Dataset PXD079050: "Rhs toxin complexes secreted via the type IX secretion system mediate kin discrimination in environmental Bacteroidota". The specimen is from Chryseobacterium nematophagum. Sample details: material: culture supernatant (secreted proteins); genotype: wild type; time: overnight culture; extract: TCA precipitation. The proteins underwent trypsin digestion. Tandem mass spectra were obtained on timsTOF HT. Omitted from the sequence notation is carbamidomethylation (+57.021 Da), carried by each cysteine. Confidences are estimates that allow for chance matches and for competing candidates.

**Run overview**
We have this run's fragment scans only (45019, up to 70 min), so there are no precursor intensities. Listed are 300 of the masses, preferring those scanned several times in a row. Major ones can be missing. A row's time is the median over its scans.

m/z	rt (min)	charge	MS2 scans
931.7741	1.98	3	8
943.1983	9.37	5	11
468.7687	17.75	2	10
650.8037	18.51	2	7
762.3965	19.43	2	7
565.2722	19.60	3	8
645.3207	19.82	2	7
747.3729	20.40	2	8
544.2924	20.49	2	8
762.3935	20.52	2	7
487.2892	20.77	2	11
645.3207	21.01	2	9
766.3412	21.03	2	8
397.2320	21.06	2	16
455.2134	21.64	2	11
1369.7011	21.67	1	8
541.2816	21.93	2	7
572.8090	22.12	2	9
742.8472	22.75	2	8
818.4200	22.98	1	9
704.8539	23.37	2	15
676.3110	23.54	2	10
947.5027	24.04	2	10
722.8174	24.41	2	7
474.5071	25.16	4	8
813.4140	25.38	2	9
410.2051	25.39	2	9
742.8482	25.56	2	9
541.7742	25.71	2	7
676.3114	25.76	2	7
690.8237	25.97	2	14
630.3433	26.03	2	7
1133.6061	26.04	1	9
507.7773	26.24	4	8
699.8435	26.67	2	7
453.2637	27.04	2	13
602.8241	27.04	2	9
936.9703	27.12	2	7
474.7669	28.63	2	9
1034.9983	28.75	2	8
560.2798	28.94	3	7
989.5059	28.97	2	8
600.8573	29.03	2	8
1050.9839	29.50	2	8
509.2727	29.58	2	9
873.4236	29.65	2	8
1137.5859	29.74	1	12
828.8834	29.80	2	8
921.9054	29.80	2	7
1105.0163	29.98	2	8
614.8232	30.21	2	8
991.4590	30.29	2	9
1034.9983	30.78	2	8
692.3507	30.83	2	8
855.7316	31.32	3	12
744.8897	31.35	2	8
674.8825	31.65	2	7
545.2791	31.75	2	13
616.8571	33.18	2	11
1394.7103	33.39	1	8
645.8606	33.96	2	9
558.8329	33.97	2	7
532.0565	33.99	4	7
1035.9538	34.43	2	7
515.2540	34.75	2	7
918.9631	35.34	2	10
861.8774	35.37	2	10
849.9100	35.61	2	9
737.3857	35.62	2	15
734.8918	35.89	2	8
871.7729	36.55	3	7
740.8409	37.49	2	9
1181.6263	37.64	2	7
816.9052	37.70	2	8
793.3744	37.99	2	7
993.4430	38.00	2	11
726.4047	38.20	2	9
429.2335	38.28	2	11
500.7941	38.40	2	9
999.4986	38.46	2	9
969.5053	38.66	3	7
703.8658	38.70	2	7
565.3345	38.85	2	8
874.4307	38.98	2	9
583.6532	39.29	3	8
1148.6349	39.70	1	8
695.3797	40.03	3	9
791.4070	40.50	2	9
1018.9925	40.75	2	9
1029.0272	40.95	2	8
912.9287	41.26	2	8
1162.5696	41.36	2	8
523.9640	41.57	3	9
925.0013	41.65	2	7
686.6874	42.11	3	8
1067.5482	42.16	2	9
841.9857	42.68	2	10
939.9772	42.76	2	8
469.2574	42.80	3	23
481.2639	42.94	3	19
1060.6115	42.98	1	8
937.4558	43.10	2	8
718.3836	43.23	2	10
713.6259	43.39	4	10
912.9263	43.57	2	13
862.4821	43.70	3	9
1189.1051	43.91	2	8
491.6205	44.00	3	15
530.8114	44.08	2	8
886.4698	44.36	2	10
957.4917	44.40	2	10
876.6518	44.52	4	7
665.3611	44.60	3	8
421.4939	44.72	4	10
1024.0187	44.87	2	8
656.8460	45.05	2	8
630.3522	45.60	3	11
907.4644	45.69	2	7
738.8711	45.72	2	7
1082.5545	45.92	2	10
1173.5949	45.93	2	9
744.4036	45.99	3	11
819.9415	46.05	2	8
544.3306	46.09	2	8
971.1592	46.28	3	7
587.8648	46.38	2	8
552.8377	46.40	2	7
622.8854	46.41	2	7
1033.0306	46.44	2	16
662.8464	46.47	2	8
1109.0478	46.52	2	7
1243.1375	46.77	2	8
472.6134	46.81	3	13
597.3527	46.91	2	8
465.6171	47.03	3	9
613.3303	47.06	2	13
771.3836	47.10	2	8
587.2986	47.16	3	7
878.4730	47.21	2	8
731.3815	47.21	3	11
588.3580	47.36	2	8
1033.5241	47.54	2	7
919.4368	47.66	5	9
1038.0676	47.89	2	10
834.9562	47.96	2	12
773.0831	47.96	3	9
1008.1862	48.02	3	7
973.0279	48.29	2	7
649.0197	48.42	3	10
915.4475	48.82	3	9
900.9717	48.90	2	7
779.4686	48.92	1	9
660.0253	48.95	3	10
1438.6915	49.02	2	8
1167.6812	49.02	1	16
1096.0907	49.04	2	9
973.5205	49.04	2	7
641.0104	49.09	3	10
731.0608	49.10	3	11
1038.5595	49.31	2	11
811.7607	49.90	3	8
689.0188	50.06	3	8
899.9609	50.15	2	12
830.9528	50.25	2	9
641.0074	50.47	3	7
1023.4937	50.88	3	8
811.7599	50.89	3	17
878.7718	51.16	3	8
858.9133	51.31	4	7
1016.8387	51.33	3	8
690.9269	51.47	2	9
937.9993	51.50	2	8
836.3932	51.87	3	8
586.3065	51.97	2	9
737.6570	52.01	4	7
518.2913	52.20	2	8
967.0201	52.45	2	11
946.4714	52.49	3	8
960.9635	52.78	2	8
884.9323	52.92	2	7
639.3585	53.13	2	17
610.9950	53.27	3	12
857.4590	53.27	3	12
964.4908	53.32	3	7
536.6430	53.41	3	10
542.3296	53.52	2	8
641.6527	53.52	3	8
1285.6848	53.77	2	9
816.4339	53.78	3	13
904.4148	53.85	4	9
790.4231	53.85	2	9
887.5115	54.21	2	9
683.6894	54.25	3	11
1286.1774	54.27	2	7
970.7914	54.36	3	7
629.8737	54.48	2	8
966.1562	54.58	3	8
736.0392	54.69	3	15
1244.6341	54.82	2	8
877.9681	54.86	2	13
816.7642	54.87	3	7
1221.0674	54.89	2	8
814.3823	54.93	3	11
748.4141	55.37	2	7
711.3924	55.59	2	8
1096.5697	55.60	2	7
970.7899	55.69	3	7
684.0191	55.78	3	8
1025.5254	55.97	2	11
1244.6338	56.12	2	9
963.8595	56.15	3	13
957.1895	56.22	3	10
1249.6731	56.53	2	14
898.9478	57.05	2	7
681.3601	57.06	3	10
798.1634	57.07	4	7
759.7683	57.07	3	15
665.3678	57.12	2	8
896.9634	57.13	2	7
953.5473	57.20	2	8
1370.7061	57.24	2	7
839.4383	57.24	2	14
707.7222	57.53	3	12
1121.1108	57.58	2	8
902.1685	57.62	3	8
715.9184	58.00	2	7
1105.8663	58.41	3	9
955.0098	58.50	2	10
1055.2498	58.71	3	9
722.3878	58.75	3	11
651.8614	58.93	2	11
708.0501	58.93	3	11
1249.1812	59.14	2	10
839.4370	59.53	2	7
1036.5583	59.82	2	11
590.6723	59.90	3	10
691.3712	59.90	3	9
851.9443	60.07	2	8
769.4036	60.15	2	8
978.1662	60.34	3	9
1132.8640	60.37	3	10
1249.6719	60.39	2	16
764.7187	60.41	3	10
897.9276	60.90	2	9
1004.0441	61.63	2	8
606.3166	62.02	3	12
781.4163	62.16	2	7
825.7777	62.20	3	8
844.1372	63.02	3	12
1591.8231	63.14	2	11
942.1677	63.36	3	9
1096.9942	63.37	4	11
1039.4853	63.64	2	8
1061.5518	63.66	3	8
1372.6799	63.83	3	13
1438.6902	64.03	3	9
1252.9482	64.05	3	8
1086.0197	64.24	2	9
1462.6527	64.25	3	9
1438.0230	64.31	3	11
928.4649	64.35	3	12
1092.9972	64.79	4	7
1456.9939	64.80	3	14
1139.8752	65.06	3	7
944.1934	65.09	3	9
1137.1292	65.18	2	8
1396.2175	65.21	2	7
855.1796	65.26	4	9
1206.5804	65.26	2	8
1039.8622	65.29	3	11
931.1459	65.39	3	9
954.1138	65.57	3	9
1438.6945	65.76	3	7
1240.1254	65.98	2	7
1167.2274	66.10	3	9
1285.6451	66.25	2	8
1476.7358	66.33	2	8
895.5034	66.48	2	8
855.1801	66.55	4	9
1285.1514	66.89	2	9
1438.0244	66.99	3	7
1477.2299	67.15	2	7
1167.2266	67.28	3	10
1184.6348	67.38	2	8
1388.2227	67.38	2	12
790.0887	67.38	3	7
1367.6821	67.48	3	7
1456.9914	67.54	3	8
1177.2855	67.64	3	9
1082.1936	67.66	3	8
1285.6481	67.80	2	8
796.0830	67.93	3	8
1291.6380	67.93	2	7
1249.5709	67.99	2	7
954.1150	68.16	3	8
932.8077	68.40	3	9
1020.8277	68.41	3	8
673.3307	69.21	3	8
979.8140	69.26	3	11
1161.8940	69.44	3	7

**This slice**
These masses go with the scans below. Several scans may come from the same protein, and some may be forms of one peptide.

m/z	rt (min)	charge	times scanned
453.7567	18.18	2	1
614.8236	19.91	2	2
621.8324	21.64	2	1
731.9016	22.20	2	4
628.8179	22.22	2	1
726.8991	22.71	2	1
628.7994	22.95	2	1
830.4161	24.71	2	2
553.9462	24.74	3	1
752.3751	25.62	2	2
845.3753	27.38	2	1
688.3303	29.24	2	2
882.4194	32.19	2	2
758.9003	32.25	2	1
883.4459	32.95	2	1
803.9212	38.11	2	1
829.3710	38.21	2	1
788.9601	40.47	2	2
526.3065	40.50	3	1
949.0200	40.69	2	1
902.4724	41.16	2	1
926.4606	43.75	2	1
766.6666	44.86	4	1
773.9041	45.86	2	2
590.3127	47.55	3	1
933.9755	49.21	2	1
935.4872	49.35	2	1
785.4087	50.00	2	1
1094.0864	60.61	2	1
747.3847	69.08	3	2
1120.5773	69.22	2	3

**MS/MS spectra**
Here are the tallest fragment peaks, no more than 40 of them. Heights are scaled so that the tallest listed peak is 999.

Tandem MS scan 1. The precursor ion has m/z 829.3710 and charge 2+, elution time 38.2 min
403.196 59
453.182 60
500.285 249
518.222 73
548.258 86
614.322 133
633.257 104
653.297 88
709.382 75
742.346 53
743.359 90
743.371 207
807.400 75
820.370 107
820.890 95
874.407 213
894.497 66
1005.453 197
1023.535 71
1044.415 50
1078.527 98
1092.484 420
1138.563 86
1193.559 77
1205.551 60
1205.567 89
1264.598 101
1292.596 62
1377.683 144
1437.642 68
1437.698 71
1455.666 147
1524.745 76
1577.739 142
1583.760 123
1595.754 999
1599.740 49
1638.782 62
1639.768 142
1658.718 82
First choice: MAYSLSMMENPQQK (prob. 0.99)
Assignments:
403.196 59 n/a
453.182 60 b4
500.285 249 y4
518.222 73 n/a
548.258 86 b5-H2O
614.322 133 y5
633.257 104 n/a
653.297 88 b6
709.382 75 n/a
742.346 53 n/a
743.359 90 n/a
743.371 207 y6
807.400 75 n/a
820.370 107 precursor-H2O²⁺
820.890 95 n/a
874.407 213 y7
894.497 66 n/a
1005.453 197 y8
1023.535 71 n/a
1044.415 50 b9
1078.527 98 n/a
1092.484 420 y9
1138.563 86 n/a
1193.559 77 n/a
1205.551 60 n/a
1205.567 89 y10
1264.598 101 n/a
1292.596 62 y11
1377.683 144 n/a
1437.642 68 y12-H2O
1437.698 71 n/a
1455.666 147 y12
1524.745 76 n/a
1577.739 142 n/a
1583.760 123 n/a
1595.754 999 n/a
1599.740 49 n/a
1638.782 62 n/a
1639.768 142 n/a
1658.718 82 n/a

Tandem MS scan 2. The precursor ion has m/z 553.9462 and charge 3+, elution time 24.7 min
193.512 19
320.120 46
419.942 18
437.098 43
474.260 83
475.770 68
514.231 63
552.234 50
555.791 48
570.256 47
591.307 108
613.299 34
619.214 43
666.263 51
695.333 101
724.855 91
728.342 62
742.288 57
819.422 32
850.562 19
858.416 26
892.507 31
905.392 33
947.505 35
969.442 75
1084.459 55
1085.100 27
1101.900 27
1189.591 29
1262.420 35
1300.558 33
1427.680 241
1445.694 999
First choice: TIGYDYKDINDSKK (prob. 0.90)
Assignments:
193.512 19 n/a
320.120 46 n/a
419.942 18 n/a
437.098 43 n/a
474.260 83 y8²⁺
475.770 68 n/a
514.231 63 n/a
552.234 50 n/a
555.791 48 y9²⁺
570.256 47 int. YDYK
591.307 108 y5
613.299 34 y10²⁺
619.214 43 n/a
666.263 51 n/a
695.333 101 n/a
724.855 91 n/a
728.342 62 n/a
742.288 57 n/a
819.422 32 y7
850.562 19 n/a
858.416 26 n/a
892.507 31 n/a
905.392 33 n/a
947.505 35 y8
969.442 75 n/a
1084.459 55 n/a
1085.100 27 n/a
1101.900 27 n/a
1189.591 29 n/a
1262.420 35 n/a
1300.558 33 n/a
1427.680 241 y12-H2O
1445.694 999 y12

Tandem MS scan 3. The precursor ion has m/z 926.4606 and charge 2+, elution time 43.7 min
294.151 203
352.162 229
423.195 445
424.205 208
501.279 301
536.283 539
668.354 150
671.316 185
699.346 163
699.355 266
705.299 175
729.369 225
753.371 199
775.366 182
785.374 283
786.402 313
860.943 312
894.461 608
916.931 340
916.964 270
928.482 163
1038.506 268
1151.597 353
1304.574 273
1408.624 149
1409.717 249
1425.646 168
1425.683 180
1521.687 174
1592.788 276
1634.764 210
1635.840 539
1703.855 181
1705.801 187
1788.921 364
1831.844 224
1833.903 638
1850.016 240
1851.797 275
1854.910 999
First choice: MPQGGSLSANQINLFM(ox)K (prob. 0.90)
Assignments:
294.151 203 y2
352.162 229 n/a
423.195 445 n/a
424.205 208 n/a
501.279 301 n/a
536.283 539 n/a
668.354 150 y5
671.316 185 b7
699.346 163 n/a
699.355 266 n/a
705.299 175 n/a
729.369 225 n/a
753.371 199 n/a
775.366 182 n/a
785.374 283 n/a
786.402 313 n/a
860.943 312 y16²⁺
894.461 608 precursor-CH4SO²⁺
916.931 340 n/a
916.964 270 n/a
928.482 163 n/a
1038.506 268 n/a
1151.597 353 n/a
1304.574 273 n/a
1408.624 149 n/a
1409.717 249 n/a
1425.646 168 n/a
1425.683 180 n/a
1521.687 174 n/a
1592.788 276 n/a
1634.764 210 n/a
1635.840 539 n/a
1703.855 181 y16-NH3
1705.801 187 b16
1788.921 364 n/a
1831.844 224 n/a
1833.903 638 n/a
1850.016 240 n/a
1851.797 275 n/a
1854.910 999 n/a

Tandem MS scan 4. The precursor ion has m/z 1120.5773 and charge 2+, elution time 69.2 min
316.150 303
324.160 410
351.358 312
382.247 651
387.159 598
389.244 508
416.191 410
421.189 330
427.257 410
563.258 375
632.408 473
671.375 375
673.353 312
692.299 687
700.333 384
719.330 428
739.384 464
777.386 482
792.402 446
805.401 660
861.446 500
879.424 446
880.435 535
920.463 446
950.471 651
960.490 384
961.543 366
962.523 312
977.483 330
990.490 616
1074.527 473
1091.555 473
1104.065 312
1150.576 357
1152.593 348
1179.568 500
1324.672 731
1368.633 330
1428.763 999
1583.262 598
First choice: GFNPFEILATSLASCTAATLR (prob. 0.90)
Assignments:
316.150 303 n/a
324.160 410 n/a
351.358 312 n/a
382.247 651 n/a
387.159 598 n/a
389.244 508 y3
416.191 410 b4
421.189 330 n/a
427.257 410 n/a
563.258 375 b5
632.408 473 n/a
671.375 375 int. PFEILA
673.353 312 n/a
692.299 687 b6
700.333 384 n/a
719.330 428 n/a
739.384 464 n/a
777.386 482 a7
792.402 446 y7
805.401 660 b7
861.446 500 n/a
879.424 446 y8
880.435 535 n/a
920.463 446 n/a
950.471 651 y9
960.490 384 n/a
961.543 366 n/a
962.523 312 n/a
977.483 330 n/a
990.490 616 n/a
1074.527 473 n/a
1091.555 473 n/a
1104.065 312 n/a
1150.576 357 y11
1152.593 348 n/a
1179.568 500 n/a
1324.672 731 n/a
1368.633 330 n/a
1428.763 999 n/a
1583.262 598 n/a

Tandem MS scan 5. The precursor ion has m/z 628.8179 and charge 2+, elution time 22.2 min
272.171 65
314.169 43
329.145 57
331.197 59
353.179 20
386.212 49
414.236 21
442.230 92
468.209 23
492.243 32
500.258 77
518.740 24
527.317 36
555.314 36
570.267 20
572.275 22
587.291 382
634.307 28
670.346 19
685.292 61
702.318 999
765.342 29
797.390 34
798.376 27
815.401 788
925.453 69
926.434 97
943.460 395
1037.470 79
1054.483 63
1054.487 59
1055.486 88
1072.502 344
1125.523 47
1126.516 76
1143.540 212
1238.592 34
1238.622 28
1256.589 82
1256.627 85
First choice: IAEQLDSNNPR (prob. 0.99)
Assignments:
272.171 65 y2
314.169 43 b3
329.145 57 int. AEQ
331.197 59 n/a
353.179 20 n/a
386.212 49 y3
414.236 21 a4
442.230 92 b4
468.209 23 n/a
492.243 32 n/a
500.258 77 y4
518.740 24 n/a
527.317 36 a5
555.314 36 b5
570.267 20 y5-NH3
572.275 22 y10²⁺
587.291 382 y5
634.307 28 n/a
670.346 19 b6
685.292 61 y6-NH3
702.318 999 y6
765.342 29 n/a
797.390 34 y7-H2O
798.376 27 y7-NH3
815.401 788 y7
925.453 69 y8-H2O
926.434 97 y8-NH3
943.460 395 y8
1037.470 79 n/a
1054.483 63 n/a
1054.487 59 y9-H2O
1055.486 88 n/a
1072.502 344 y9
1125.523 47 y10-H2O
1126.516 76 y10-NH3
1143.540 212 y10
1238.592 34 n/a
1238.622 28 n/a
1256.589 82 n/a
1256.627 85 precursor

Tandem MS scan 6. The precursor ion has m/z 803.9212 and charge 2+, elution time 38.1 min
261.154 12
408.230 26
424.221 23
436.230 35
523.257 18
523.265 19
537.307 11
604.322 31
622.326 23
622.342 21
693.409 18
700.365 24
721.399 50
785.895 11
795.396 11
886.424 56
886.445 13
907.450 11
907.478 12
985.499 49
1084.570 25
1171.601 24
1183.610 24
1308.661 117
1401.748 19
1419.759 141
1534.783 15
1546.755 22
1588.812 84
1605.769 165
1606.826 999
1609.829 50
First choice: ANLHSVVGEYLYGGK (prob. 0.99)
Assignments:
261.154 12 y3
408.230 26 n/a
424.221 23 y4
436.230 35 b4
523.257 18 n/a
523.265 19 b5
537.307 11 y5
604.322 31 b6-H2O
622.326 23 b6
622.342 21 n/a
693.409 18 a7
700.365 24 y6
721.399 50 b7
785.895 11 n/a
795.396 11 precursor-NH3²⁺
886.424 56 y8
886.445 13 n/a
907.450 11 b9
907.478 12 n/a
985.499 49 y9
1084.570 25 y10
1171.601 24 y11
1183.610 24 b11
1308.661 117 y12
1401.748 19 n/a
1419.759 141 n/a
1534.783 15 n/a
1546.755 22 n/a
1588.812 84 n/a
1605.769 165 n/a
1606.826 999 precursor
1609.829 50 n/a

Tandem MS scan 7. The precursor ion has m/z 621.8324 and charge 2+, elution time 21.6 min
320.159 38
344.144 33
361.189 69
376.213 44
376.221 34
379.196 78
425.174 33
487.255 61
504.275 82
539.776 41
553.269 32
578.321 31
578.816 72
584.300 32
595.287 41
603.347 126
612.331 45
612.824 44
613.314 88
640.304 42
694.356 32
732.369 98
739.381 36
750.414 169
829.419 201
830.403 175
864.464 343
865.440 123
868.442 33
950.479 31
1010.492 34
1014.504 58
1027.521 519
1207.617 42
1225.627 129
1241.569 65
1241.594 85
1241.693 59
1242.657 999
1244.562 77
First choice: SKYNFVQTQK (prob. 0.99)
Assignments:
320.159 38 n/a
344.144 33 n/a
361.189 69 b3-H2O
376.213 44 n/a
376.221 34 y3
379.196 78 b3
425.174 33 n/a
487.255 61 y4-NH3
504.275 82 y4
539.776 41 b9-H2O²⁺
553.269 32 n/a
578.321 31 y9²⁺
578.816 72 n/a
584.300 32 n/a
595.287 41 n/a
603.347 126 y5
612.331 45 n/a
612.824 44 precursor-H2O²⁺
613.314 88 precursor-NH3²⁺
640.304 42 b5
694.356 32 n/a
732.369 98 n/a
739.381 36 b6
750.414 169 y6
829.419 201 n/a
830.403 175 n/a
864.464 343 y7
865.440 123 n/a
868.442 33 n/a
950.479 31 b8-H2O
1010.492 34 y8-NH3
1014.504 58 n/a
1027.521 519 y8
1207.617 42 n/a
1225.627 129 n/a
1241.569 65 n/a
1241.594 85 n/a
1241.693 59 n/a
1242.657 999 precursor
1244.562 77 n/a

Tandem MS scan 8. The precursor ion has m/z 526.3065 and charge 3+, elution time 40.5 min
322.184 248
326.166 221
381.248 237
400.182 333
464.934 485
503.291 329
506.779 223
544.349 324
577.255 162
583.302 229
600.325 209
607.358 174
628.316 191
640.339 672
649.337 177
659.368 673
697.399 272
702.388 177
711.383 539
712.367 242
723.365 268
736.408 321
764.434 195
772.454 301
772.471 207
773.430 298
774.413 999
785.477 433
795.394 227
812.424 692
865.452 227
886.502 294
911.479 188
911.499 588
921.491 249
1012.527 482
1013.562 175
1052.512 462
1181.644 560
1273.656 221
First choice: AIPLAVTVTAHDLQK (prob. 0.90)
Assignments:
322.184 248 n/a
326.166 221 n/a
381.248 237 n/a
400.182 333 n/a
464.934 485 y13³⁺
503.291 329 y4
506.779 223 y9²⁺
544.349 324 n/a
577.255 162 n/a
583.302 229 n/a
600.325 209 n/a
607.358 174 n/a
628.316 191 n/a
640.339 672 y5
649.337 177 n/a
659.368 673 n/a
697.399 272 n/a
702.388 177 n/a
711.383 539 y6
712.367 242 n/a
723.365 268 n/a
736.408 321 n/a
764.434 195 n/a
772.454 301 n/a
772.471 207 n/a
773.430 298 n/a
774.413 999 n/a
785.477 433 n/a
795.394 227 y7-NH3
812.424 692 y7
865.452 227 n/a
886.502 294 n/a
911.479 188 n/a
911.499 588 y8
921.491 249 n/a
1012.527 482 y9
1013.562 175 n/a
1052.512 462 n/a
1181.644 560 n/a
1273.656 221 n/a

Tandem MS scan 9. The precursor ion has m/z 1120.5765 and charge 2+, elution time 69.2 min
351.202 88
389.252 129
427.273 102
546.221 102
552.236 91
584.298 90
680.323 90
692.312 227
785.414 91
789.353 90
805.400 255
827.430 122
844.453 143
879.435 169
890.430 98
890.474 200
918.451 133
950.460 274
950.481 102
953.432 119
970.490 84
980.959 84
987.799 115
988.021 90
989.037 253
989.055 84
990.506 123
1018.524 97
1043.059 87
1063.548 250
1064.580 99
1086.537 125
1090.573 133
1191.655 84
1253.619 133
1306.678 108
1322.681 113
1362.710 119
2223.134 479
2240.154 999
The same precursor as scan 4 and at about the same time. The peaks in common include scan 4's b6, b7, y3, y8 and y9.
First choice: GFNPFEILATSLASCTAATLR (prob. 0.90)
Assignments:
351.202 88 n/a
389.252 129 y3
427.273 102 n/a
546.221 102 n/a
552.236 91 n/a
584.298 90 n/a
680.323 90 n/a
692.312 227 b6
785.414 91 n/a
789.353 90 n/a
805.400 255 b7
827.430 122 n/a
844.453 143 n/a
879.435 169 y8
890.430 98 n/a
890.474 200 n/a
918.451 133 n/a
950.460 274 n/a
950.481 102 y9
953.432 119 n/a
970.490 84 n/a
980.959 84 n/a
987.799 115 n/a
988.021 90 n/a
989.037 253 n/a
989.055 84 n/a
990.506 123 n/a
1018.524 97 y19²⁺
1043.059 87 n/a
1063.548 250 y10
1064.580 99 n/a
1086.537 125 n/a
1090.573 133 b10
1191.655 84 n/a
1253.619 133 n/a
1306.678 108 n/a
1322.681 113 y13
1362.710 119 n/a
2223.134 479 n/a
2240.154 999 precursor

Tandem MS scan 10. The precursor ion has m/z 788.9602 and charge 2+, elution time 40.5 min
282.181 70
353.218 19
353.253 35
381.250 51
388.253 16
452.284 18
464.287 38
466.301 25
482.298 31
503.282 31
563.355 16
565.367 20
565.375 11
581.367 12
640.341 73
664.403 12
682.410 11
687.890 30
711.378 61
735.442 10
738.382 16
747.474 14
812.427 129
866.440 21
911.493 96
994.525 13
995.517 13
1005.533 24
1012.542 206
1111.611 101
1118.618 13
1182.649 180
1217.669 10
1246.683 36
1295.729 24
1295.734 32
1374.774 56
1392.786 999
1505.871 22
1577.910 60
The same neutral mass as scan 8, at another charge and at about the same time. Shared peaks include scan 8's y4, y5, y6, y7, y8 and y9.
First choice: AIPLAVTVTAHDLQK (prob. 0.99)
Assignments:
282.181 70 b3
353.218 19 n/a
353.253 35 n/a
381.250 51 int. PLAV
388.253 16 y3
452.284 18 n/a
464.287 38 n/a
466.301 25 b5
482.298 31 int. PLAVT
503.282 31 y4
563.355 16 n/a
565.367 20 n/a
565.375 11 b6
581.367 12 int. PLAVTV
640.341 73 y5
664.403 12 n/a
682.410 11 n/a
687.890 30 y13-H2O²⁺
711.378 61 y6
735.442 10 n/a
738.382 16 n/a
747.474 14 b8-H2O
812.427 129 y7
866.440 21 n/a
911.493 96 y8
994.525 13 y9-H2O
995.517 13 y9-NH3
1005.533 24 n/a
1012.542 206 y9
1111.611 101 y10
1118.618 13 n/a
1182.649 180 y11
1217.669 10 n/a
1246.683 36 n/a
1295.729 24 n/a
1295.734 32 y12
1374.774 56 y13-H2O
1392.786 999 y13
1505.871 22 y14
1577.910 60 n/a

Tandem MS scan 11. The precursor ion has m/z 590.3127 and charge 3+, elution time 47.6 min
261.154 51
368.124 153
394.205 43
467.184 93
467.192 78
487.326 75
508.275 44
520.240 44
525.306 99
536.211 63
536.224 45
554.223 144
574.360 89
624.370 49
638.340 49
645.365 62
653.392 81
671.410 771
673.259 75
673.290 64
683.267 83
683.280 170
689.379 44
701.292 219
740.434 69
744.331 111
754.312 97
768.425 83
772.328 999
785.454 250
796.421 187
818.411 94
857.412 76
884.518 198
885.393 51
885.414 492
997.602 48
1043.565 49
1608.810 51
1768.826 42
First choice: DHDVSFAIVNPSLLNK (prob. 0.99)
Assignments:
261.154 51 y2
368.124 153 b3
394.205 43 n/a
467.184 93 n/a
467.192 78 b4
487.326 75 y4
508.275 44 n/a
520.240 44 n/a
525.306 99 int. PSLLN
536.211 63 b5-H2O
536.224 45 n/a
554.223 144 b5
574.360 89 y5
624.370 49 n/a
638.340 49 n/a
645.365 62 n/a
653.392 81 y6-H2O
671.410 771 y6
673.259 75 n/a
673.290 64 n/a
683.267 83 n/a
683.280 170 b6-H2O
689.379 44 n/a
701.292 219 b6
740.434 69 n/a
744.331 111 a7
754.312 97 b7-H2O
768.425 83 y7-NH3
772.328 999 b7
785.454 250 y7
796.421 187 n/a
818.411 94 n/a
857.412 76 n/a
884.518 198 y8
885.393 51 n/a
885.414 492 b8
997.602 48 y9
1043.565 49 n/a
1608.810 51 n/a
1768.826 42 n/a

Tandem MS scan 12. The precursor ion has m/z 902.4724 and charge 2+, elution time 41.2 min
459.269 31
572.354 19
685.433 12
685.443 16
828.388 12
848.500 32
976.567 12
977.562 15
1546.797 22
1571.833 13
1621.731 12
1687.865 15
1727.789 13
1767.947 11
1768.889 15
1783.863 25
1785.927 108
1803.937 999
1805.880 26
First choice: EKNDNNLQYLLGAGVR (prob. 0.90)
Assignments:
459.269 31 y5
572.354 19 y6
685.433 12 y7
685.443 16 n/a
828.388 12 b7
848.500 32 y8
976.567 12 y9
977.562 15 y9 M+1
1546.797 22 y14
1571.833 13 n/a
1621.731 12 n/a
1687.865 15 n/a
1727.789 13 n/a
1767.947 11 n/a
1768.889 15 n/a
1783.863 25 n/a
1785.927 108 n/a
1803.937 999 precursor
1805.880 26 n/a

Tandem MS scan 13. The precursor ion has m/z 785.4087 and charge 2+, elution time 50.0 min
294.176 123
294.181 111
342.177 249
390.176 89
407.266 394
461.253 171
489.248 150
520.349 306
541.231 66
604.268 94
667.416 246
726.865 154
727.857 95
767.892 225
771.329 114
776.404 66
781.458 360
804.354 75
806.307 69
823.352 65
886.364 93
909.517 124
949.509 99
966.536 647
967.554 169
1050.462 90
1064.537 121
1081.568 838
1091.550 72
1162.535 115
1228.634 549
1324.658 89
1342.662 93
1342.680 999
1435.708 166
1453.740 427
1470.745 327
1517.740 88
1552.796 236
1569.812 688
First choice: VQNFDGQNFLLFK (prob. 0.99)
Assignments:
294.176 123 n/a
294.181 111 y2
342.177 249 b3
390.176 89 int. QNF
407.266 394 y3
461.253 171 a4
489.248 150 b4
520.349 306 y4
541.231 66 n/a
604.268 94 b5
667.416 246 y5
726.865 154 y12-H2O²⁺
727.857 95 n/a
767.892 225 n/a
771.329 114 n/a
776.404 66 precursor-H2O²⁺
781.458 360 y6
804.354 75 n/a
806.307 69 n/a
823.352 65 n/a
886.364 93 b8-NH3
909.517 124 y7
949.509 99 y8-NH3
966.536 647 y8
967.554 169 n/a
1050.462 90 b9
1064.537 121 y9-NH3
1081.568 838 y9
1091.550 72 n/a
1162.535 115 n/a
1228.634 549 y10
1324.658 89 y11-H2O
1342.662 93 n/a
1342.680 999 y11
1435.708 166 n/a
1453.740 427 n/a
1470.745 327 y12
1517.740 88 n/a
1552.796 236 n/a
1569.812 688 precursor

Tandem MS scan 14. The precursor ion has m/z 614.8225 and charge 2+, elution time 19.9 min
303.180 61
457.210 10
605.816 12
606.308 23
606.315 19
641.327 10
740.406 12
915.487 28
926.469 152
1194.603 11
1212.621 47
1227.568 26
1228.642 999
First choice: RGNELAVADQR (prob. 0.90)
Assignments:
303.180 61 y2
457.210 10 b4
605.816 12 precursor-H2O²⁺
606.308 23 precursor-NH3²⁺
606.315 19 n/a
641.327 10 b6
740.406 12 b7
915.487 28 n/a
926.469 152 b9
1194.603 11 n/a
1212.621 47 n/a
1227.568 26 n/a
1228.642 999 precursor

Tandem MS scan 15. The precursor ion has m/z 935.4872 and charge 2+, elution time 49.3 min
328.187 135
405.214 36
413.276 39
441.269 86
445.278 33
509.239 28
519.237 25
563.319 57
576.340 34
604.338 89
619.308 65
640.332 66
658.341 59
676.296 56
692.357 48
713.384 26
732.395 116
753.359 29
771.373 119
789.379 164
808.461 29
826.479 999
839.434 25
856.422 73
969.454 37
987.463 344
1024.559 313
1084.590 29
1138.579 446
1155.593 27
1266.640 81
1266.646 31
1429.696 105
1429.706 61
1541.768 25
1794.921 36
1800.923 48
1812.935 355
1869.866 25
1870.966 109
First choice: IDVIYQPTTFEPTAFK (prob. 0.90)
Assignments:
328.187 135 b3
405.214 36 int. IYQ
413.276 39 a4
441.269 86 b4
445.278 33 n/a
509.239 28 n/a
519.237 25 n/a
563.319 57 y5
576.340 34 a5
604.338 89 b5
619.308 65 n/a
640.332 66 n/a
658.341 59 n/a
676.296 56 n/a
692.357 48 y6
713.384 26 n/a
732.395 116 b6
753.359 29 n/a
771.373 119 n/a
789.379 164 n/a
808.461 29 n/a
826.479 999 n/a
839.434 25 y7
856.422 73 n/a
969.454 37 n/a
987.463 344 n/a
1024.559 313 n/a
1084.590 29 n/a
1138.579 446 y10
1155.593 27 n/a
1266.640 81 y11
1266.646 31 n/a
1429.696 105 y12
1429.706 61 n/a
1541.768 25 n/a
1794.921 36 n/a
1800.923 48 n/a
1812.935 355 n/a
1869.866 25 n/a
1870.966 109 n/a

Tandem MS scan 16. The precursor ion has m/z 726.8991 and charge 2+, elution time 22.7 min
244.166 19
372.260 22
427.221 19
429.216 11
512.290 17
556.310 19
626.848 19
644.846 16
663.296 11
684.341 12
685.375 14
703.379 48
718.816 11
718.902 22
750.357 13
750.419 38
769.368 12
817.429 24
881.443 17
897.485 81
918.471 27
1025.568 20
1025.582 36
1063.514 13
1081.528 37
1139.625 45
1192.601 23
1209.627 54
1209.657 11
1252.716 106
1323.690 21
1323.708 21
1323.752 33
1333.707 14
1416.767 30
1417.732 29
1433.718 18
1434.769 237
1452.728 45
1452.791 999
First choice: EALNKFNTYKPK (prob. 0.99)
Assignments:
244.166 19 y2
372.260 22 y3
427.221 19 n/a
429.216 11 n/a
512.290 17 n/a
556.310 19 b5
626.848 19 n/a
644.846 16 b11-H2O²⁺
663.296 11 n/a
684.341 12 n/a
685.375 14 b6-H2O
703.379 48 b6
718.816 11 n/a
718.902 22 n/a
750.357 13 n/a
750.419 38 y6
769.368 12 n/a
817.429 24 b7
881.443 17 n/a
897.485 81 y7
918.471 27 b8
1025.568 20 n/a
1025.582 36 y8
1063.514 13 b9-H2O
1081.528 37 b9
1139.625 45 y9
1192.601 23 b10-NH3
1209.627 54 b10
1209.657 11 n/a
1252.716 106 y10
1323.690 21 n/a
1323.708 21 n/a
1323.752 33 y11
1333.707 14 n/a
1416.767 30 n/a
1417.732 29 n/a
1433.718 18 n/a
1434.769 237 n/a
1452.728 45 n/a
1452.791 999 precursor

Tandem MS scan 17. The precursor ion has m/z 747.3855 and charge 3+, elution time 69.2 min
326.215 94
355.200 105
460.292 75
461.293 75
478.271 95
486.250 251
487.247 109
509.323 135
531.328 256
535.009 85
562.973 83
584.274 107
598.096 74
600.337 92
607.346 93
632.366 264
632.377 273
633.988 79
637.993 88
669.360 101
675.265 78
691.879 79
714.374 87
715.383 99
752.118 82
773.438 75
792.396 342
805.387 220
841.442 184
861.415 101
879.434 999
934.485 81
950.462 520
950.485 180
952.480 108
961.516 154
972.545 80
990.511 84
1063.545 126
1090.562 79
Same neutral mass as scan 9, in a different charge state and at about the same time. The peaks in common include scan 9's b7, b10, y8, y9 and y10.
First choice: GFNPFEILATSLASCTAATLR (prob. 0.99)
Assignments:
326.215 94 n/a
355.200 105 n/a
460.292 75 y4
461.293 75 n/a
478.271 95 n/a
486.250 251 n/a
487.247 109 n/a
509.323 135 n/a
531.328 256 y5
535.009 85 n/a
562.973 83 n/a
584.274 107 n/a
598.096 74 n/a
600.337 92 int. PFEIL
607.346 93 n/a
632.366 264 n/a
632.377 273 y6
633.988 79 n/a
637.993 88 n/a
669.360 101 n/a
675.265 78 b6-NH3
691.879 79 n/a
714.374 87 n/a
715.383 99 n/a
752.118 82 n/a
773.438 75 n/a
792.396 342 y7
805.387 220 b7
841.442 184 n/a
861.415 101 y8-H2O
879.434 999 y8
934.485 81 n/a
950.462 520 y9
950.485 180 n/a
952.480 108 n/a
961.516 154 y18²⁺
972.545 80 n/a
990.511 84 n/a
1063.545 126 y10
1090.562 79 b10

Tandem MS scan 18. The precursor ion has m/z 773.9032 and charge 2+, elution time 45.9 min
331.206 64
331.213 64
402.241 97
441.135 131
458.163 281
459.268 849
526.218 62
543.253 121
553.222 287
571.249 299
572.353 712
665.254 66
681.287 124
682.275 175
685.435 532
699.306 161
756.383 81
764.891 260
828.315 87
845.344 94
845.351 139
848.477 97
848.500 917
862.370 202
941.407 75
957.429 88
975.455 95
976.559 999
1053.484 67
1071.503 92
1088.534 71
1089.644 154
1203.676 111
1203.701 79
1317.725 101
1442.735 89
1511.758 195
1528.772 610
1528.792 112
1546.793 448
Compared with scan 12, the neutral mass is about 257.14 Da lighter. The peaks in common include that scan's y5, y6, y7, y8 and y9. Moved by the same mass: that scan's b7 to 571.249 (b5 here).
First choice: NDNNLQYLLGAGVR (prob. 0.99)
Assignments:
331.206 64 y3
331.213 64 n/a
402.241 97 n/a
441.135 131 b4-NH3
458.163 281 b4
459.268 849 y5
526.218 62 n/a
543.253 121 a5
553.222 287 n/a
571.249 299 b5
572.353 712 y6
665.254 66 n/a
681.287 124 n/a
682.275 175 b6-NH3
685.435 532 y7
699.306 161 b6
756.383 81 n/a
764.891 260 precursor-H2O²⁺
828.315 87 n/a
845.344 94 b7-NH3
845.351 139 n/a
848.477 97 n/a
848.500 917 y8
862.370 202 b7
941.407 75 n/a
957.429 88 n/a
975.455 95 b8
976.559 999 y9
1053.484 67 n/a
1071.503 92 b9-NH3
1088.534 71 b9
1089.644 154 y10
1203.676 111 y11
1203.701 79 n/a
1317.725 101 y12
1442.735 89 n/a
1511.758 195 n/a
1528.772 610 n/a
1528.792 112 n/a
1546.793 448 precursor

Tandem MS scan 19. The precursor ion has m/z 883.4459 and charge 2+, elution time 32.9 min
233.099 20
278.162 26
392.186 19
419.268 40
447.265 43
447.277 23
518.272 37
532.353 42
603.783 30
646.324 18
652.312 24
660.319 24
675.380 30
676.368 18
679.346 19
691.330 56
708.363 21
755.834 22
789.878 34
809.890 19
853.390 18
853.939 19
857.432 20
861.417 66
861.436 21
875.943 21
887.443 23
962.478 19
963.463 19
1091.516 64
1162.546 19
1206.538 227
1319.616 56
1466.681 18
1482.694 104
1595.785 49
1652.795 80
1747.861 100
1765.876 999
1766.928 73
First choice: IGIYLDETTNQHAYK (prob. 0.99)
Assignments:
233.099 20 n/a
278.162 26 n/a
392.186 19 int. YLD
419.268 40 a4
447.265 43 b4
447.277 23 n/a
518.272 37 y4
532.353 42 n/a
603.783 30 y10²⁺
646.324 18 y5
652.312 24 n/a
660.319 24 y11²⁺
675.380 30 b6
676.368 18 n/a
679.346 19 n/a
691.330 56 n/a
708.363 21 n/a
755.834 22 n/a
789.878 34 y13-NH3²⁺
809.890 19 n/a
853.390 18 n/a
853.939 19 n/a
857.432 20 n/a
861.417 66 y7
861.436 21 n/a
875.943 21 n/a
887.443 23 b8-H2O
962.478 19 y8
963.463 19 n/a
1091.516 64 y9
1162.546 19 n/a
1206.538 227 y10
1319.616 56 y11
1466.681 18 n/a
1482.694 104 y12
1595.785 49 y13
1652.795 80 y14
1747.861 100 n/a
1765.876 999 precursor
1766.928 73 n/a

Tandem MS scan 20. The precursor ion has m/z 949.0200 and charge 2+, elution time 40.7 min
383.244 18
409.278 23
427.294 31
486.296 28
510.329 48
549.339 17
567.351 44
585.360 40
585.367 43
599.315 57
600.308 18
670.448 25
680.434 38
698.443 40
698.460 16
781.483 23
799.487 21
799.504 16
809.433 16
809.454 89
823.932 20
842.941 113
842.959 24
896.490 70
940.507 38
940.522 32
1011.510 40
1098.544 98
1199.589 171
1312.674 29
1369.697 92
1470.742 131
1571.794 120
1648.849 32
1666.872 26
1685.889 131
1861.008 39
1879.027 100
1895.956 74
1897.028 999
First choice: LVLTTGLTSDSPISEHVK (prob. 0.99)
Assignments:
383.244 18 y3
409.278 23 b4-H2O
427.294 31 b4
486.296 28 n/a
510.329 48 b5-H2O
549.339 17 n/a
567.351 44 b6-H2O
585.360 40 b6
585.367 43 n/a
599.315 57 y5
600.308 18 y11²⁺
670.448 25 a7
680.434 38 b7-H2O
698.443 40 b7
698.460 16 n/a
781.483 23 b8-H2O
799.487 21 b8
799.504 16 n/a
809.433 16 n/a
809.454 89 y7
823.932 20 n/a
842.941 113 y16²⁺
842.959 24 n/a
896.490 70 y8
940.507 38 precursor-NH3²⁺
940.522 32 n/a
1011.510 40 y9
1098.544 98 y10
1199.589 171 y11
1312.674 29 y12
1369.697 92 y13
1470.742 131 y14
1571.794 120 y15
1648.849 32 n/a
1666.872 26 y16-H2O
1685.889 131 n/a
1861.008 39 n/a
1879.027 100 n/a
1895.956 74 n/a
1897.028 999 precursor

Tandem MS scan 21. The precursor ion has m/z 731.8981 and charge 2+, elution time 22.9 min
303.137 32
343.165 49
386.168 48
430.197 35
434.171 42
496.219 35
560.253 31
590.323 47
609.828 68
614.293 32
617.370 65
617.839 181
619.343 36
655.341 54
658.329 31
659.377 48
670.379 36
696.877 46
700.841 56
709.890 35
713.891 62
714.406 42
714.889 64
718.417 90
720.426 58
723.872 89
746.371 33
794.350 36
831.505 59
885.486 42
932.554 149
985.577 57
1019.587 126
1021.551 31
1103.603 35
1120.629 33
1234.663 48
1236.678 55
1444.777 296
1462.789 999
First choice: EVNTSTITTNVRK (prob. 0.99)
Assignments:
303.137 32 n/a
343.165 49 b3
386.168 48 n/a
430.197 35 n/a
434.171 42 n/a
496.219 35 n/a
560.253 31 n/a
590.323 47 n/a
609.828 68 n/a
614.293 32 n/a
617.370 65 y5
617.839 181 y11²⁺
619.343 36 n/a
655.341 54 n/a
658.329 31 n/a
659.377 48 n/a
670.379 36 n/a
696.877 46 n/a
700.841 56 n/a
709.890 35 n/a
713.891 62 n/a
714.406 42 n/a
714.889 64 n/a
718.417 90 y6
720.426 58 n/a
723.872 89 n/a
746.371 33 n/a
794.350 36 n/a
831.505 59 y7
885.486 42 n/a
932.554 149 y8
985.577 57 n/a
1019.587 126 y9
1021.551 31 n/a
1103.603 35 y10-NH3
1120.629 33 y10
1234.663 48 y11
1236.678 55 n/a
1444.777 296 n/a
1462.789 999 precursor

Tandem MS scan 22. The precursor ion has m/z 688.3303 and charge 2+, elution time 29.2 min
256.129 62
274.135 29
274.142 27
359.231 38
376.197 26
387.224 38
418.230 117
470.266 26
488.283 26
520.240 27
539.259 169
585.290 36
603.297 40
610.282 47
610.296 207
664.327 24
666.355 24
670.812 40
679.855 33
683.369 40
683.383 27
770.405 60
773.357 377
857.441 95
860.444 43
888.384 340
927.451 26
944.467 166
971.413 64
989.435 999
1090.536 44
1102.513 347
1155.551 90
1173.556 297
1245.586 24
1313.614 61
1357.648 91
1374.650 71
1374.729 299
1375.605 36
First choice: TTAITDYAYNSR (prob. 0.99)
Assignments:
256.129 62 b3-H2O
274.135 29 n/a
274.142 27 b3
359.231 38 a4
376.197 26 y3
387.224 38 b4
418.230 117 n/a
470.266 26 b5-H2O
488.283 26 n/a
520.240 27 n/a
539.259 169 y4
585.290 36 b6-H2O
603.297 40 b6
610.282 47 n/a
610.296 207 y5
664.327 24 n/a
666.355 24 n/a
670.812 40 n/a
679.855 33 n/a
683.369 40 n/a
683.383 27 n/a
770.405 60 n/a
773.357 377 y6
857.441 95 n/a
860.444 43 n/a
888.384 340 y7
927.451 26 n/a
944.467 166 n/a
971.413 64 y8-H2O
989.435 999 y8
1090.536 44 n/a
1102.513 347 y9
1155.551 90 y10-H2O
1173.556 297 y10
1245.586 24 n/a
1313.614 61 n/a
1357.648 91 n/a
1374.650 71 n/a
1374.729 299 n/a
1375.605 36 n/a

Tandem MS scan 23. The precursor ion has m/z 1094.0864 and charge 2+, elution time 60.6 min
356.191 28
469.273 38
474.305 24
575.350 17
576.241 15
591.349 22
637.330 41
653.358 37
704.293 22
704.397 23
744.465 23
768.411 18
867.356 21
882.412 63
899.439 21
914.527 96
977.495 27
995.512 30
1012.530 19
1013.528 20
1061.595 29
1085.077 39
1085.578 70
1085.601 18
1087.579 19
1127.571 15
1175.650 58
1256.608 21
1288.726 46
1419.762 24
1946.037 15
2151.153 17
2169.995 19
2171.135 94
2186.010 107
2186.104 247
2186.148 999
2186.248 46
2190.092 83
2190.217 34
First choice: QNLINANMINFPLETSVIR (prob. 0.99)
Assignments:
356.191 28 b3
469.273 38 b4
474.305 24 y4
575.350 17 y5
576.241 15 n/a
591.349 22 n/a
637.330 41 b6-NH3
653.358 37 n/a
704.293 22 n/a
704.397 23 y6
744.465 23 n/a
768.411 18 b7
867.356 21 n/a
882.412 63 b8-NH3
899.439 21 b8
914.527 96 y8
977.495 27 n/a
995.512 30 b9-NH3
1012.530 19 b9
1013.528 20 b9 M+1
1061.595 29 y9
1085.077 39 precursor-H2O²⁺
1085.578 70 precursor-NH3²⁺
1085.601 18 n/a
1087.579 19 n/a
1127.571 15 n/a
1175.650 58 y10
1256.608 21 b11-NH3
1288.726 46 y11
1419.762 24 y12
1946.037 15 n/a
2151.153 17 n/a
2169.995 19 n/a
2171.135 94 n/a
2186.010 107 n/a
2186.104 247 n/a
2186.148 999 n/a
2186.248 46 n/a
2190.092 83 n/a
2190.217 34 n/a
Another precursor seems to contribute: SDLEMQYETLQEELM(ox)ALK, charge 2, m/z 1094.02; its peaks: y5 = 591.349; b6 = 704.293; b7 = 867.356; y8 = 977.495

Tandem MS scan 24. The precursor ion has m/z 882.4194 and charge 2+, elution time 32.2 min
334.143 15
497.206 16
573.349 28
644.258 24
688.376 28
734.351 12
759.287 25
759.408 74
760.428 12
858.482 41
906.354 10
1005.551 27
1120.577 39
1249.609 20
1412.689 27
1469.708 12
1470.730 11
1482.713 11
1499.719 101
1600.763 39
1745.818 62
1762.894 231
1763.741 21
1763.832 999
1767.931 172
First choice: YTSYEDFVADNKGVR (prob. 0.99)
Assignments:
334.143 15 b3-H2O
497.206 16 b4-H2O
573.349 28 y5
644.258 24 b5
688.376 28 y6
734.351 12 n/a
759.287 25 b6
759.408 74 y7
760.428 12 n/a
858.482 41 y8
906.354 10 b7
1005.551 27 y9
1120.577 39 y10
1249.609 20 n/a
1412.689 27 y12
1469.708 12 n/a
1470.730 11 n/a
1482.713 11 n/a
1499.719 101 y13
1600.763 39 y14
1745.818 62 n/a
1762.894 231 n/a
1763.741 21 n/a
1763.832 999 precursor
1767.931 172 n/a

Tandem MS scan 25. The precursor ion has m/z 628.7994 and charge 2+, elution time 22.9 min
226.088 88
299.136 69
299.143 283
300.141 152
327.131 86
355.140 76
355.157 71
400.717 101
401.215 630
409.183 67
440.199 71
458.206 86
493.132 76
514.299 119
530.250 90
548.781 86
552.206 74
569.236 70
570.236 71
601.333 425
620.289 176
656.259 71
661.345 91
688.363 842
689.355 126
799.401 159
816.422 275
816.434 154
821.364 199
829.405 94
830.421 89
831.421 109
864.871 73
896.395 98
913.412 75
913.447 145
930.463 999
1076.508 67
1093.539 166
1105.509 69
First choice: YYNQSSIPER (prob. 0.99)
Assignments:
226.088 88 n/a
299.136 69 a2
299.143 283 n/a
300.141 152 n/a
327.131 86 b2
355.140 76 n/a
355.157 71 n/a
400.717 101 n/a
401.215 630 y3
409.183 67 n/a
440.199 71 n/a
458.206 86 n/a
493.132 76 n/a
514.299 119 y4
530.250 90 n/a
548.781 86 n/a
552.206 74 b4-NH3
569.236 70 b4
570.236 71 n/a
601.333 425 y5
620.289 176 precursor-NH3²⁺
656.259 71 n/a
661.345 91 n/a
688.363 842 y6
689.355 126 n/a
799.401 159 y7-NH3
816.422 275 y7
816.434 154 n/a
821.364 199 n/a
829.405 94 n/a
830.421 89 n/a
831.421 109 n/a
864.871 73 n/a
896.395 98 n/a
913.412 75 n/a
913.447 145 y8-NH3
930.463 999 y8
1076.508 67 y9-NH3
1093.539 166 y9
1105.509 69 n/a

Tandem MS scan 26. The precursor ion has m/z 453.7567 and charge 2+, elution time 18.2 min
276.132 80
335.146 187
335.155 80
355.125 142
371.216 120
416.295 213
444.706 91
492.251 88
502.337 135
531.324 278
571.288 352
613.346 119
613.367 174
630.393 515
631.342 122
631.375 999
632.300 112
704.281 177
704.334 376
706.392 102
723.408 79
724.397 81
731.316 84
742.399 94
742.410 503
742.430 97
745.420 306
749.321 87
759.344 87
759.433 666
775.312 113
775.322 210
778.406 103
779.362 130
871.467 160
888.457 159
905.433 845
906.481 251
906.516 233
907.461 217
First choice: FQENLKK (prob. 0.95)
Assignments:
276.132 80 b2
335.146 187 n/a
335.155 80 n/a
355.125 142 n/a
371.216 120 y6-H2O²⁺
416.295 213 n/a
444.706 91 n/a
492.251 88 n/a
502.337 135 y4
531.324 278 n/a
571.288 352 n/a
613.346 119 n/a
613.367 174 y5-H2O
630.393 515 n/a
631.342 122 n/a
631.375 999 y5
632.300 112 b5
704.281 177 n/a
704.334 376 n/a
706.392 102 n/a
723.408 79 n/a
724.397 81 n/a
731.316 84 n/a
742.399 94 b6-H2O
742.410 503 y6-NH3
742.430 97 n/a
745.420 306 n/a
749.321 87 n/a
759.344 87 n/a
759.433 666 y6
775.312 113 n/a
775.322 210 n/a
778.406 103 n/a
779.362 130 n/a
871.467 160 n/a
888.457 159 n/a
905.433 845 n/a
906.481 251 n/a
906.516 233 n/a
907.461 217 n/a

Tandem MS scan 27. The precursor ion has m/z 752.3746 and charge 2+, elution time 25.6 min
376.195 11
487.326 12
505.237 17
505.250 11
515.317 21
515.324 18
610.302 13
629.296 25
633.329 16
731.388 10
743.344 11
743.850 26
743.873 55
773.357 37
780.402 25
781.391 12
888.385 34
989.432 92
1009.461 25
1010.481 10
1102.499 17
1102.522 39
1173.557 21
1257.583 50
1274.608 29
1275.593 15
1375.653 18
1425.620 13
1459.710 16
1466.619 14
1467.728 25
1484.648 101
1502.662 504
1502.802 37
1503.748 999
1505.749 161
Against scan 22, the neutral mass is about 128.09 Da heavier. Shared peaks include that scan's y3, y5, y6, y7, y8, y9 and y10. Moved by the same mass: scan 22's b4 to 515.317 (b5 here), b6 to 731.388 (b7 here).
First choice: KTTAITDYAYNSR (prob. 0.99)
Assignments:
376.195 11 y3
487.326 12 a5
505.237 17 n/a
505.250 11 n/a
515.317 21 b5
515.324 18 n/a
610.302 13 y5
629.296 25 y11-NH3²⁺
633.329 16 n/a
731.388 10 b7
743.344 11 n/a
743.850 26 n/a
743.873 55 precursor-NH3²⁺
773.357 37 y6
780.402 25 n/a
781.391 12 n/a
888.385 34 y7
989.432 92 y8
1009.461 25 n/a
1010.481 10 n/a
1102.499 17 n/a
1102.522 39 y9
1173.557 21 y10
1257.583 50 y11-NH3
1274.608 29 y11
1275.593 15 n/a
1375.653 18 y12
1425.620 13 n/a
1459.710 16 n/a
1466.619 14 n/a
1467.728 25 n/a
1484.648 101 n/a
1502.662 504 n/a
1502.802 37 n/a
1503.748 999 precursor
1505.749 161 n/a

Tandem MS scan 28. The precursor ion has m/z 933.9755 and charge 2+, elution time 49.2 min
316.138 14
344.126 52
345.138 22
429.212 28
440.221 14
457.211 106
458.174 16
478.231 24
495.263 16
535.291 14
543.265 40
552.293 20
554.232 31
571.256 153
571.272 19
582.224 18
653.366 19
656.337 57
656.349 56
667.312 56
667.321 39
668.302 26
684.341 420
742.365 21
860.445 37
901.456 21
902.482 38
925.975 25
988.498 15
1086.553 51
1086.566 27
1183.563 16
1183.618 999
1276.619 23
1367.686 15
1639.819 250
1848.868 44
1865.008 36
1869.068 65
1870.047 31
First choice: NLPDMIPPSPSVNNLMK (prob. 0.90)
Assignments:
316.138 14 n/a
344.126 52 int. PDM
345.138 22 n/a
429.212 28 n/a
440.221 14 b4
457.211 106 int. LPDM
458.174 16 n/a
478.231 24 n/a
495.263 16 y9²⁺
535.291 14 n/a
543.265 40 a5
552.293 20 n/a
554.232 31 b5-NH3
571.256 153 b5
571.272 19 n/a
582.224 18 n/a
653.366 19 n/a
656.337 57 n/a
656.349 56 a6
667.312 56 b6-NH3
667.321 39 n/a
668.302 26 n/a
684.341 420 b6
742.365 21 n/a
860.445 37 b8-H2O
901.456 21 n/a
902.482 38 y8
925.975 25 n/a
988.498 15 n/a
1086.553 51 n/a
1086.566 27 y10
1183.563 16 n/a
1183.618 999 y11
1276.619 23 n/a
1367.686 15 n/a
1639.819 250 y15
1848.868 44 n/a
1865.008 36 n/a
1869.068 65 n/a
1870.047 31 n/a

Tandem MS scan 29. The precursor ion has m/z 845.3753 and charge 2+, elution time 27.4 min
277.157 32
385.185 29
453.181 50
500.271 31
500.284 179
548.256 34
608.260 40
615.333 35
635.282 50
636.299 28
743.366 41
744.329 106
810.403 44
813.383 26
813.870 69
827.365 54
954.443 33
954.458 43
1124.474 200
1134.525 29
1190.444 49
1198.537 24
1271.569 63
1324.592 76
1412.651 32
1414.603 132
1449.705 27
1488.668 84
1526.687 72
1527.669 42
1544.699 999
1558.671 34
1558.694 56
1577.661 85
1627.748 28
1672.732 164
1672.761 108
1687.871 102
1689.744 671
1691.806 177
Compared with scan 1, this peptide measures about 32.01 Da heavier. Shared peaks include that scan's b4, y4 and y6. Moved by the same mass: that scan's y9 to 1124.474, y11 to 1324.592.
First choice: MAYSLSM(ox)M(ox)ENPQQK (prob. 0.99)
Assignments:
277.157 32 n/a
385.185 29 n/a
453.181 50 b4
500.271 31 n/a
500.284 179 y4
548.256 34 b5-H2O
608.260 40 n/a
615.333 35 n/a
635.282 50 b6-H2O
636.299 28 n/a
743.366 41 y6
744.329 106 y12²⁺
810.403 44 n/a
813.383 26 n/a
813.870 69 n/a
827.365 54 n/a
954.443 33 n/a
954.458 43 n/a
1124.474 200 y9
1134.525 29 n/a
1190.444 49 b10
1198.537 24 n/a
1271.569 63 n/a
1324.592 76 y11
1412.651 32 n/a
1414.603 132 n/a
1449.705 27 n/a
1488.668 84 n/a
1526.687 72 n/a
1527.669 42 n/a
1544.699 999 n/a
1558.671 34 n/a
1558.694 56 y13
1577.661 85 n/a
1627.748 28 n/a
1672.732 164 n/a
1672.761 108 n/a
1687.871 102 n/a
1689.744 671 n/a
1691.806 177 n/a

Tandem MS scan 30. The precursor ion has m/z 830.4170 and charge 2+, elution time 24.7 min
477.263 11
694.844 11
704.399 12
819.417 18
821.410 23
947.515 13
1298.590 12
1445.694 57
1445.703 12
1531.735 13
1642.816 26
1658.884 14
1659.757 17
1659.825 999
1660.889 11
Same neutral mass as scan 2, at another charge and at about the same time. Shared peaks include scan 2's y7, y8 and y12.
First choice: TIGYDYKDINDSKK (prob. 0.90)
Assignments:
477.263 11 y4
694.844 11 y11²⁺
704.399 12 y6
819.417 18 y7
821.410 23 precursor-H2O²⁺
947.515 13 y8
1298.590 12 b11
1445.694 57 y12
1445.703 12 n/a
1531.735 13 n/a
1642.816 26 n/a
1658.884 14 n/a
1659.757 17 n/a
1659.825 999 precursor
1660.889 11 n/a

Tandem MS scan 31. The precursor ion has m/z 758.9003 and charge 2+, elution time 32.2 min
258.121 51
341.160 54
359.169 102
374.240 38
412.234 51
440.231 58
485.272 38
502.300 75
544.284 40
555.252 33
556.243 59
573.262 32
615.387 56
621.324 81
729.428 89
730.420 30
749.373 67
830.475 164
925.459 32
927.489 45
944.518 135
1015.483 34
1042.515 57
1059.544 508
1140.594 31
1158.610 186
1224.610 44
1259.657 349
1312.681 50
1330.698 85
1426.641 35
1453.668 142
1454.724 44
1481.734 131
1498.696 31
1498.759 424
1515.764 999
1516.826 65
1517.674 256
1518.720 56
First choice: WATVDNTNLQQVK (prob. 0.99)
Assignments:
258.121 51 b2
341.160 54 b3-H2O
359.169 102 b3
374.240 38 y3
412.234 51 n/a
440.231 58 b4-H2O
485.272 38 y4-NH3
502.300 75 y4
544.284 40 n/a
555.252 33 b5-H2O
556.243 59 n/a
573.262 32 b5
615.387 56 y5
621.324 81 y11-H2O²⁺
729.428 89 y6
730.420 30 n/a
749.373 67 n/a
830.475 164 y7
925.459 32 n/a
927.489 45 y8-NH3
944.518 135 y8
1015.483 34 b9
1042.515 57 y9-NH3
1059.544 508 y9
1140.594 31 y10-H2O
1158.610 186 y10
1224.610 44 n/a
1259.657 349 y11
1312.681 50 y12-H2O
1330.698 85 y12
1426.641 35 n/a
1453.668 142 n/a
1454.724 44 n/a
1481.734 131 n/a
1498.696 31 n/a
1498.759 424 n/a
1515.764 999 n/a
1516.826 65 n/a
1517.674 256 n/a
1518.720 56 n/a

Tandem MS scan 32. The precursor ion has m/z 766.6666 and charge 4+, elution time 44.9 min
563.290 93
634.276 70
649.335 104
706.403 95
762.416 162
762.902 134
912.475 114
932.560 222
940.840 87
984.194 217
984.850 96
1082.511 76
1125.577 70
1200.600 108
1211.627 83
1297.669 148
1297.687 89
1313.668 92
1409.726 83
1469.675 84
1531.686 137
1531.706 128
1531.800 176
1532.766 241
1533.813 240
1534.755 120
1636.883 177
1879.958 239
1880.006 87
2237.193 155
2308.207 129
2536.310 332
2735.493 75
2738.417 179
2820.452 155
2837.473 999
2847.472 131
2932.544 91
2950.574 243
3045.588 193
First choice: no reliable match

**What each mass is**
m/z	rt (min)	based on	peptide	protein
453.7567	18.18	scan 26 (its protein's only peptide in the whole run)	FQENLKK	rplD (rests on one peptide)
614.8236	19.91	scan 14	RGNELAVADQR	Penicillin-binding protein (A0A3M7LD58)
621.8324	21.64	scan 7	SKYNFVQTQK	RHS repeat protein (A0A3M7LCD3)
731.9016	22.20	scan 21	EVNTSTITTNVRK	RHS repeat protein (A0A3M7LCD3)
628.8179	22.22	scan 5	IAEQLDSNNPR	Tetratricopeptide repeat protein (A0A3M7LGY9)
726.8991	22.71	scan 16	EALNKFNTYKPK	Tetratricopeptide repeat protein (A0A3M7LGY9)
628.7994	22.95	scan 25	YYNQSSIPER	RHS repeat protein (A0A3M7LCD3)
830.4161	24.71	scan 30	TIGYDYKDINDSKK	RHS repeat protein (A0A3M7LCD3)
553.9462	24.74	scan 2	TIGYDYKDINDSKK	RHS repeat protein (A0A3M7LCD3)
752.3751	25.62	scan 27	KTTAITDYAYNSR	RHS repeat protein (A0A3M7LCD3)
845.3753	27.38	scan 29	MAYSLSM(ox)M(ox)ENPQQK	Tetratricopeptide repeat protein (A0A3M7LGY9)
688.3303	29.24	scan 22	TTAITDYAYNSR	RHS repeat protein (A0A3M7LCD3)
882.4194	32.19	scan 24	YTSYEDFVADNKGVR	RHS repeat protein (A0A3M7LCD3)
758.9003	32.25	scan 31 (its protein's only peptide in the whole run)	WATVDNTNLQQVK	Peptidase C1A papain C-terminal domain-containing protein (A0A3M7LCF9) (rests on one peptide)
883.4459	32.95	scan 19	IGIYLDETTNQHAYK	RHS repeat protein (A0A3M7LCD3)
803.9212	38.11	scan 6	ANLHSVVGEYLYGGK	RHS repeat protein (A0A3M7LCD3)
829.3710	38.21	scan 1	MAYSLSMMENPQQK	Tetratricopeptide repeat protein (A0A3M7LGY9)
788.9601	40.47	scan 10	AIPLAVTVTAHDLQK	Penicillin-binding protein (A0A3M7LD58)
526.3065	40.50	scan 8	AIPLAVTVTAHDLQK	Penicillin-binding protein (A0A3M7LD58)
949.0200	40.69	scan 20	LVLTTGLTSDSPISEHVK	hppD
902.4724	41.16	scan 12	EKNDNNLQYLLGAGVR	RHS repeat protein (A0A3M7LCD3)
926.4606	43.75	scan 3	MPQGGSLSANQINLFM(ox)K	Cytochrome c domain-containing protein (A0A3M7L613)
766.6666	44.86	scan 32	unknown	-
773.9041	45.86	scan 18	NDNNLQYLLGAGVR	RHS repeat protein (A0A3M7LCD3)
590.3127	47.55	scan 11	DHDVSFAIVNPSLLNK	Penicillin-binding protein (A0A3M7LD58)
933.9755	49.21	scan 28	NLPDMIPPSPSVNNLMK	RHS repeat protein (A0A3M7LCD3)
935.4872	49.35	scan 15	IDVIYQPTTFEPTAFK	RHS repeat protein (A0A3M7LCD3)
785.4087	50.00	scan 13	VQNFDGQNFLLFK	RHS repeat protein (A0A3M7LCD3)
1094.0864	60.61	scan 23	QNLINANMINFPLETSVIR	RHS repeat protein (A0A3M7LCD3)
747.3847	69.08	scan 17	GFNPFEILATSLASCTAATLR	OsmC family peroxiredoxin (A0A3M7LA79)
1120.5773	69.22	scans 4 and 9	GFNPFEILATSLASCTAATLR	OsmC family peroxiredoxin (A0A3M7LA79)

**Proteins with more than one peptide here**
- Scans 1, 5, 16 and 29: 3 peptides of Tetratricopeptide repeat protein (D1632_02205, A0A3M7LGY9). These scans cover residues 118-131, 145-155 and 184-195 of its 216 residues.
- Scans 2, 6, 7, 12, 13, 15, 18, 19, 21, 22, 23, 24, 25, 27, 28 and 30: 15 peptides of RHS repeat protein (D1632_08815, A0A3M7LCD3). These scans cover residues 19-35, 121-135, 206-221, 273-285, 326-338, 617-632, 638-661, 705-714, 805-834, 873-885 and 914-932 of its 1122 residues.
- Scans 8, 10, 11 and 14: 3 peptides of Penicillin-binding protein (D1632_10505, A0A3M7LD58). These scans cover residues 48-63, 214-228 and 274-284 of its 330 residues.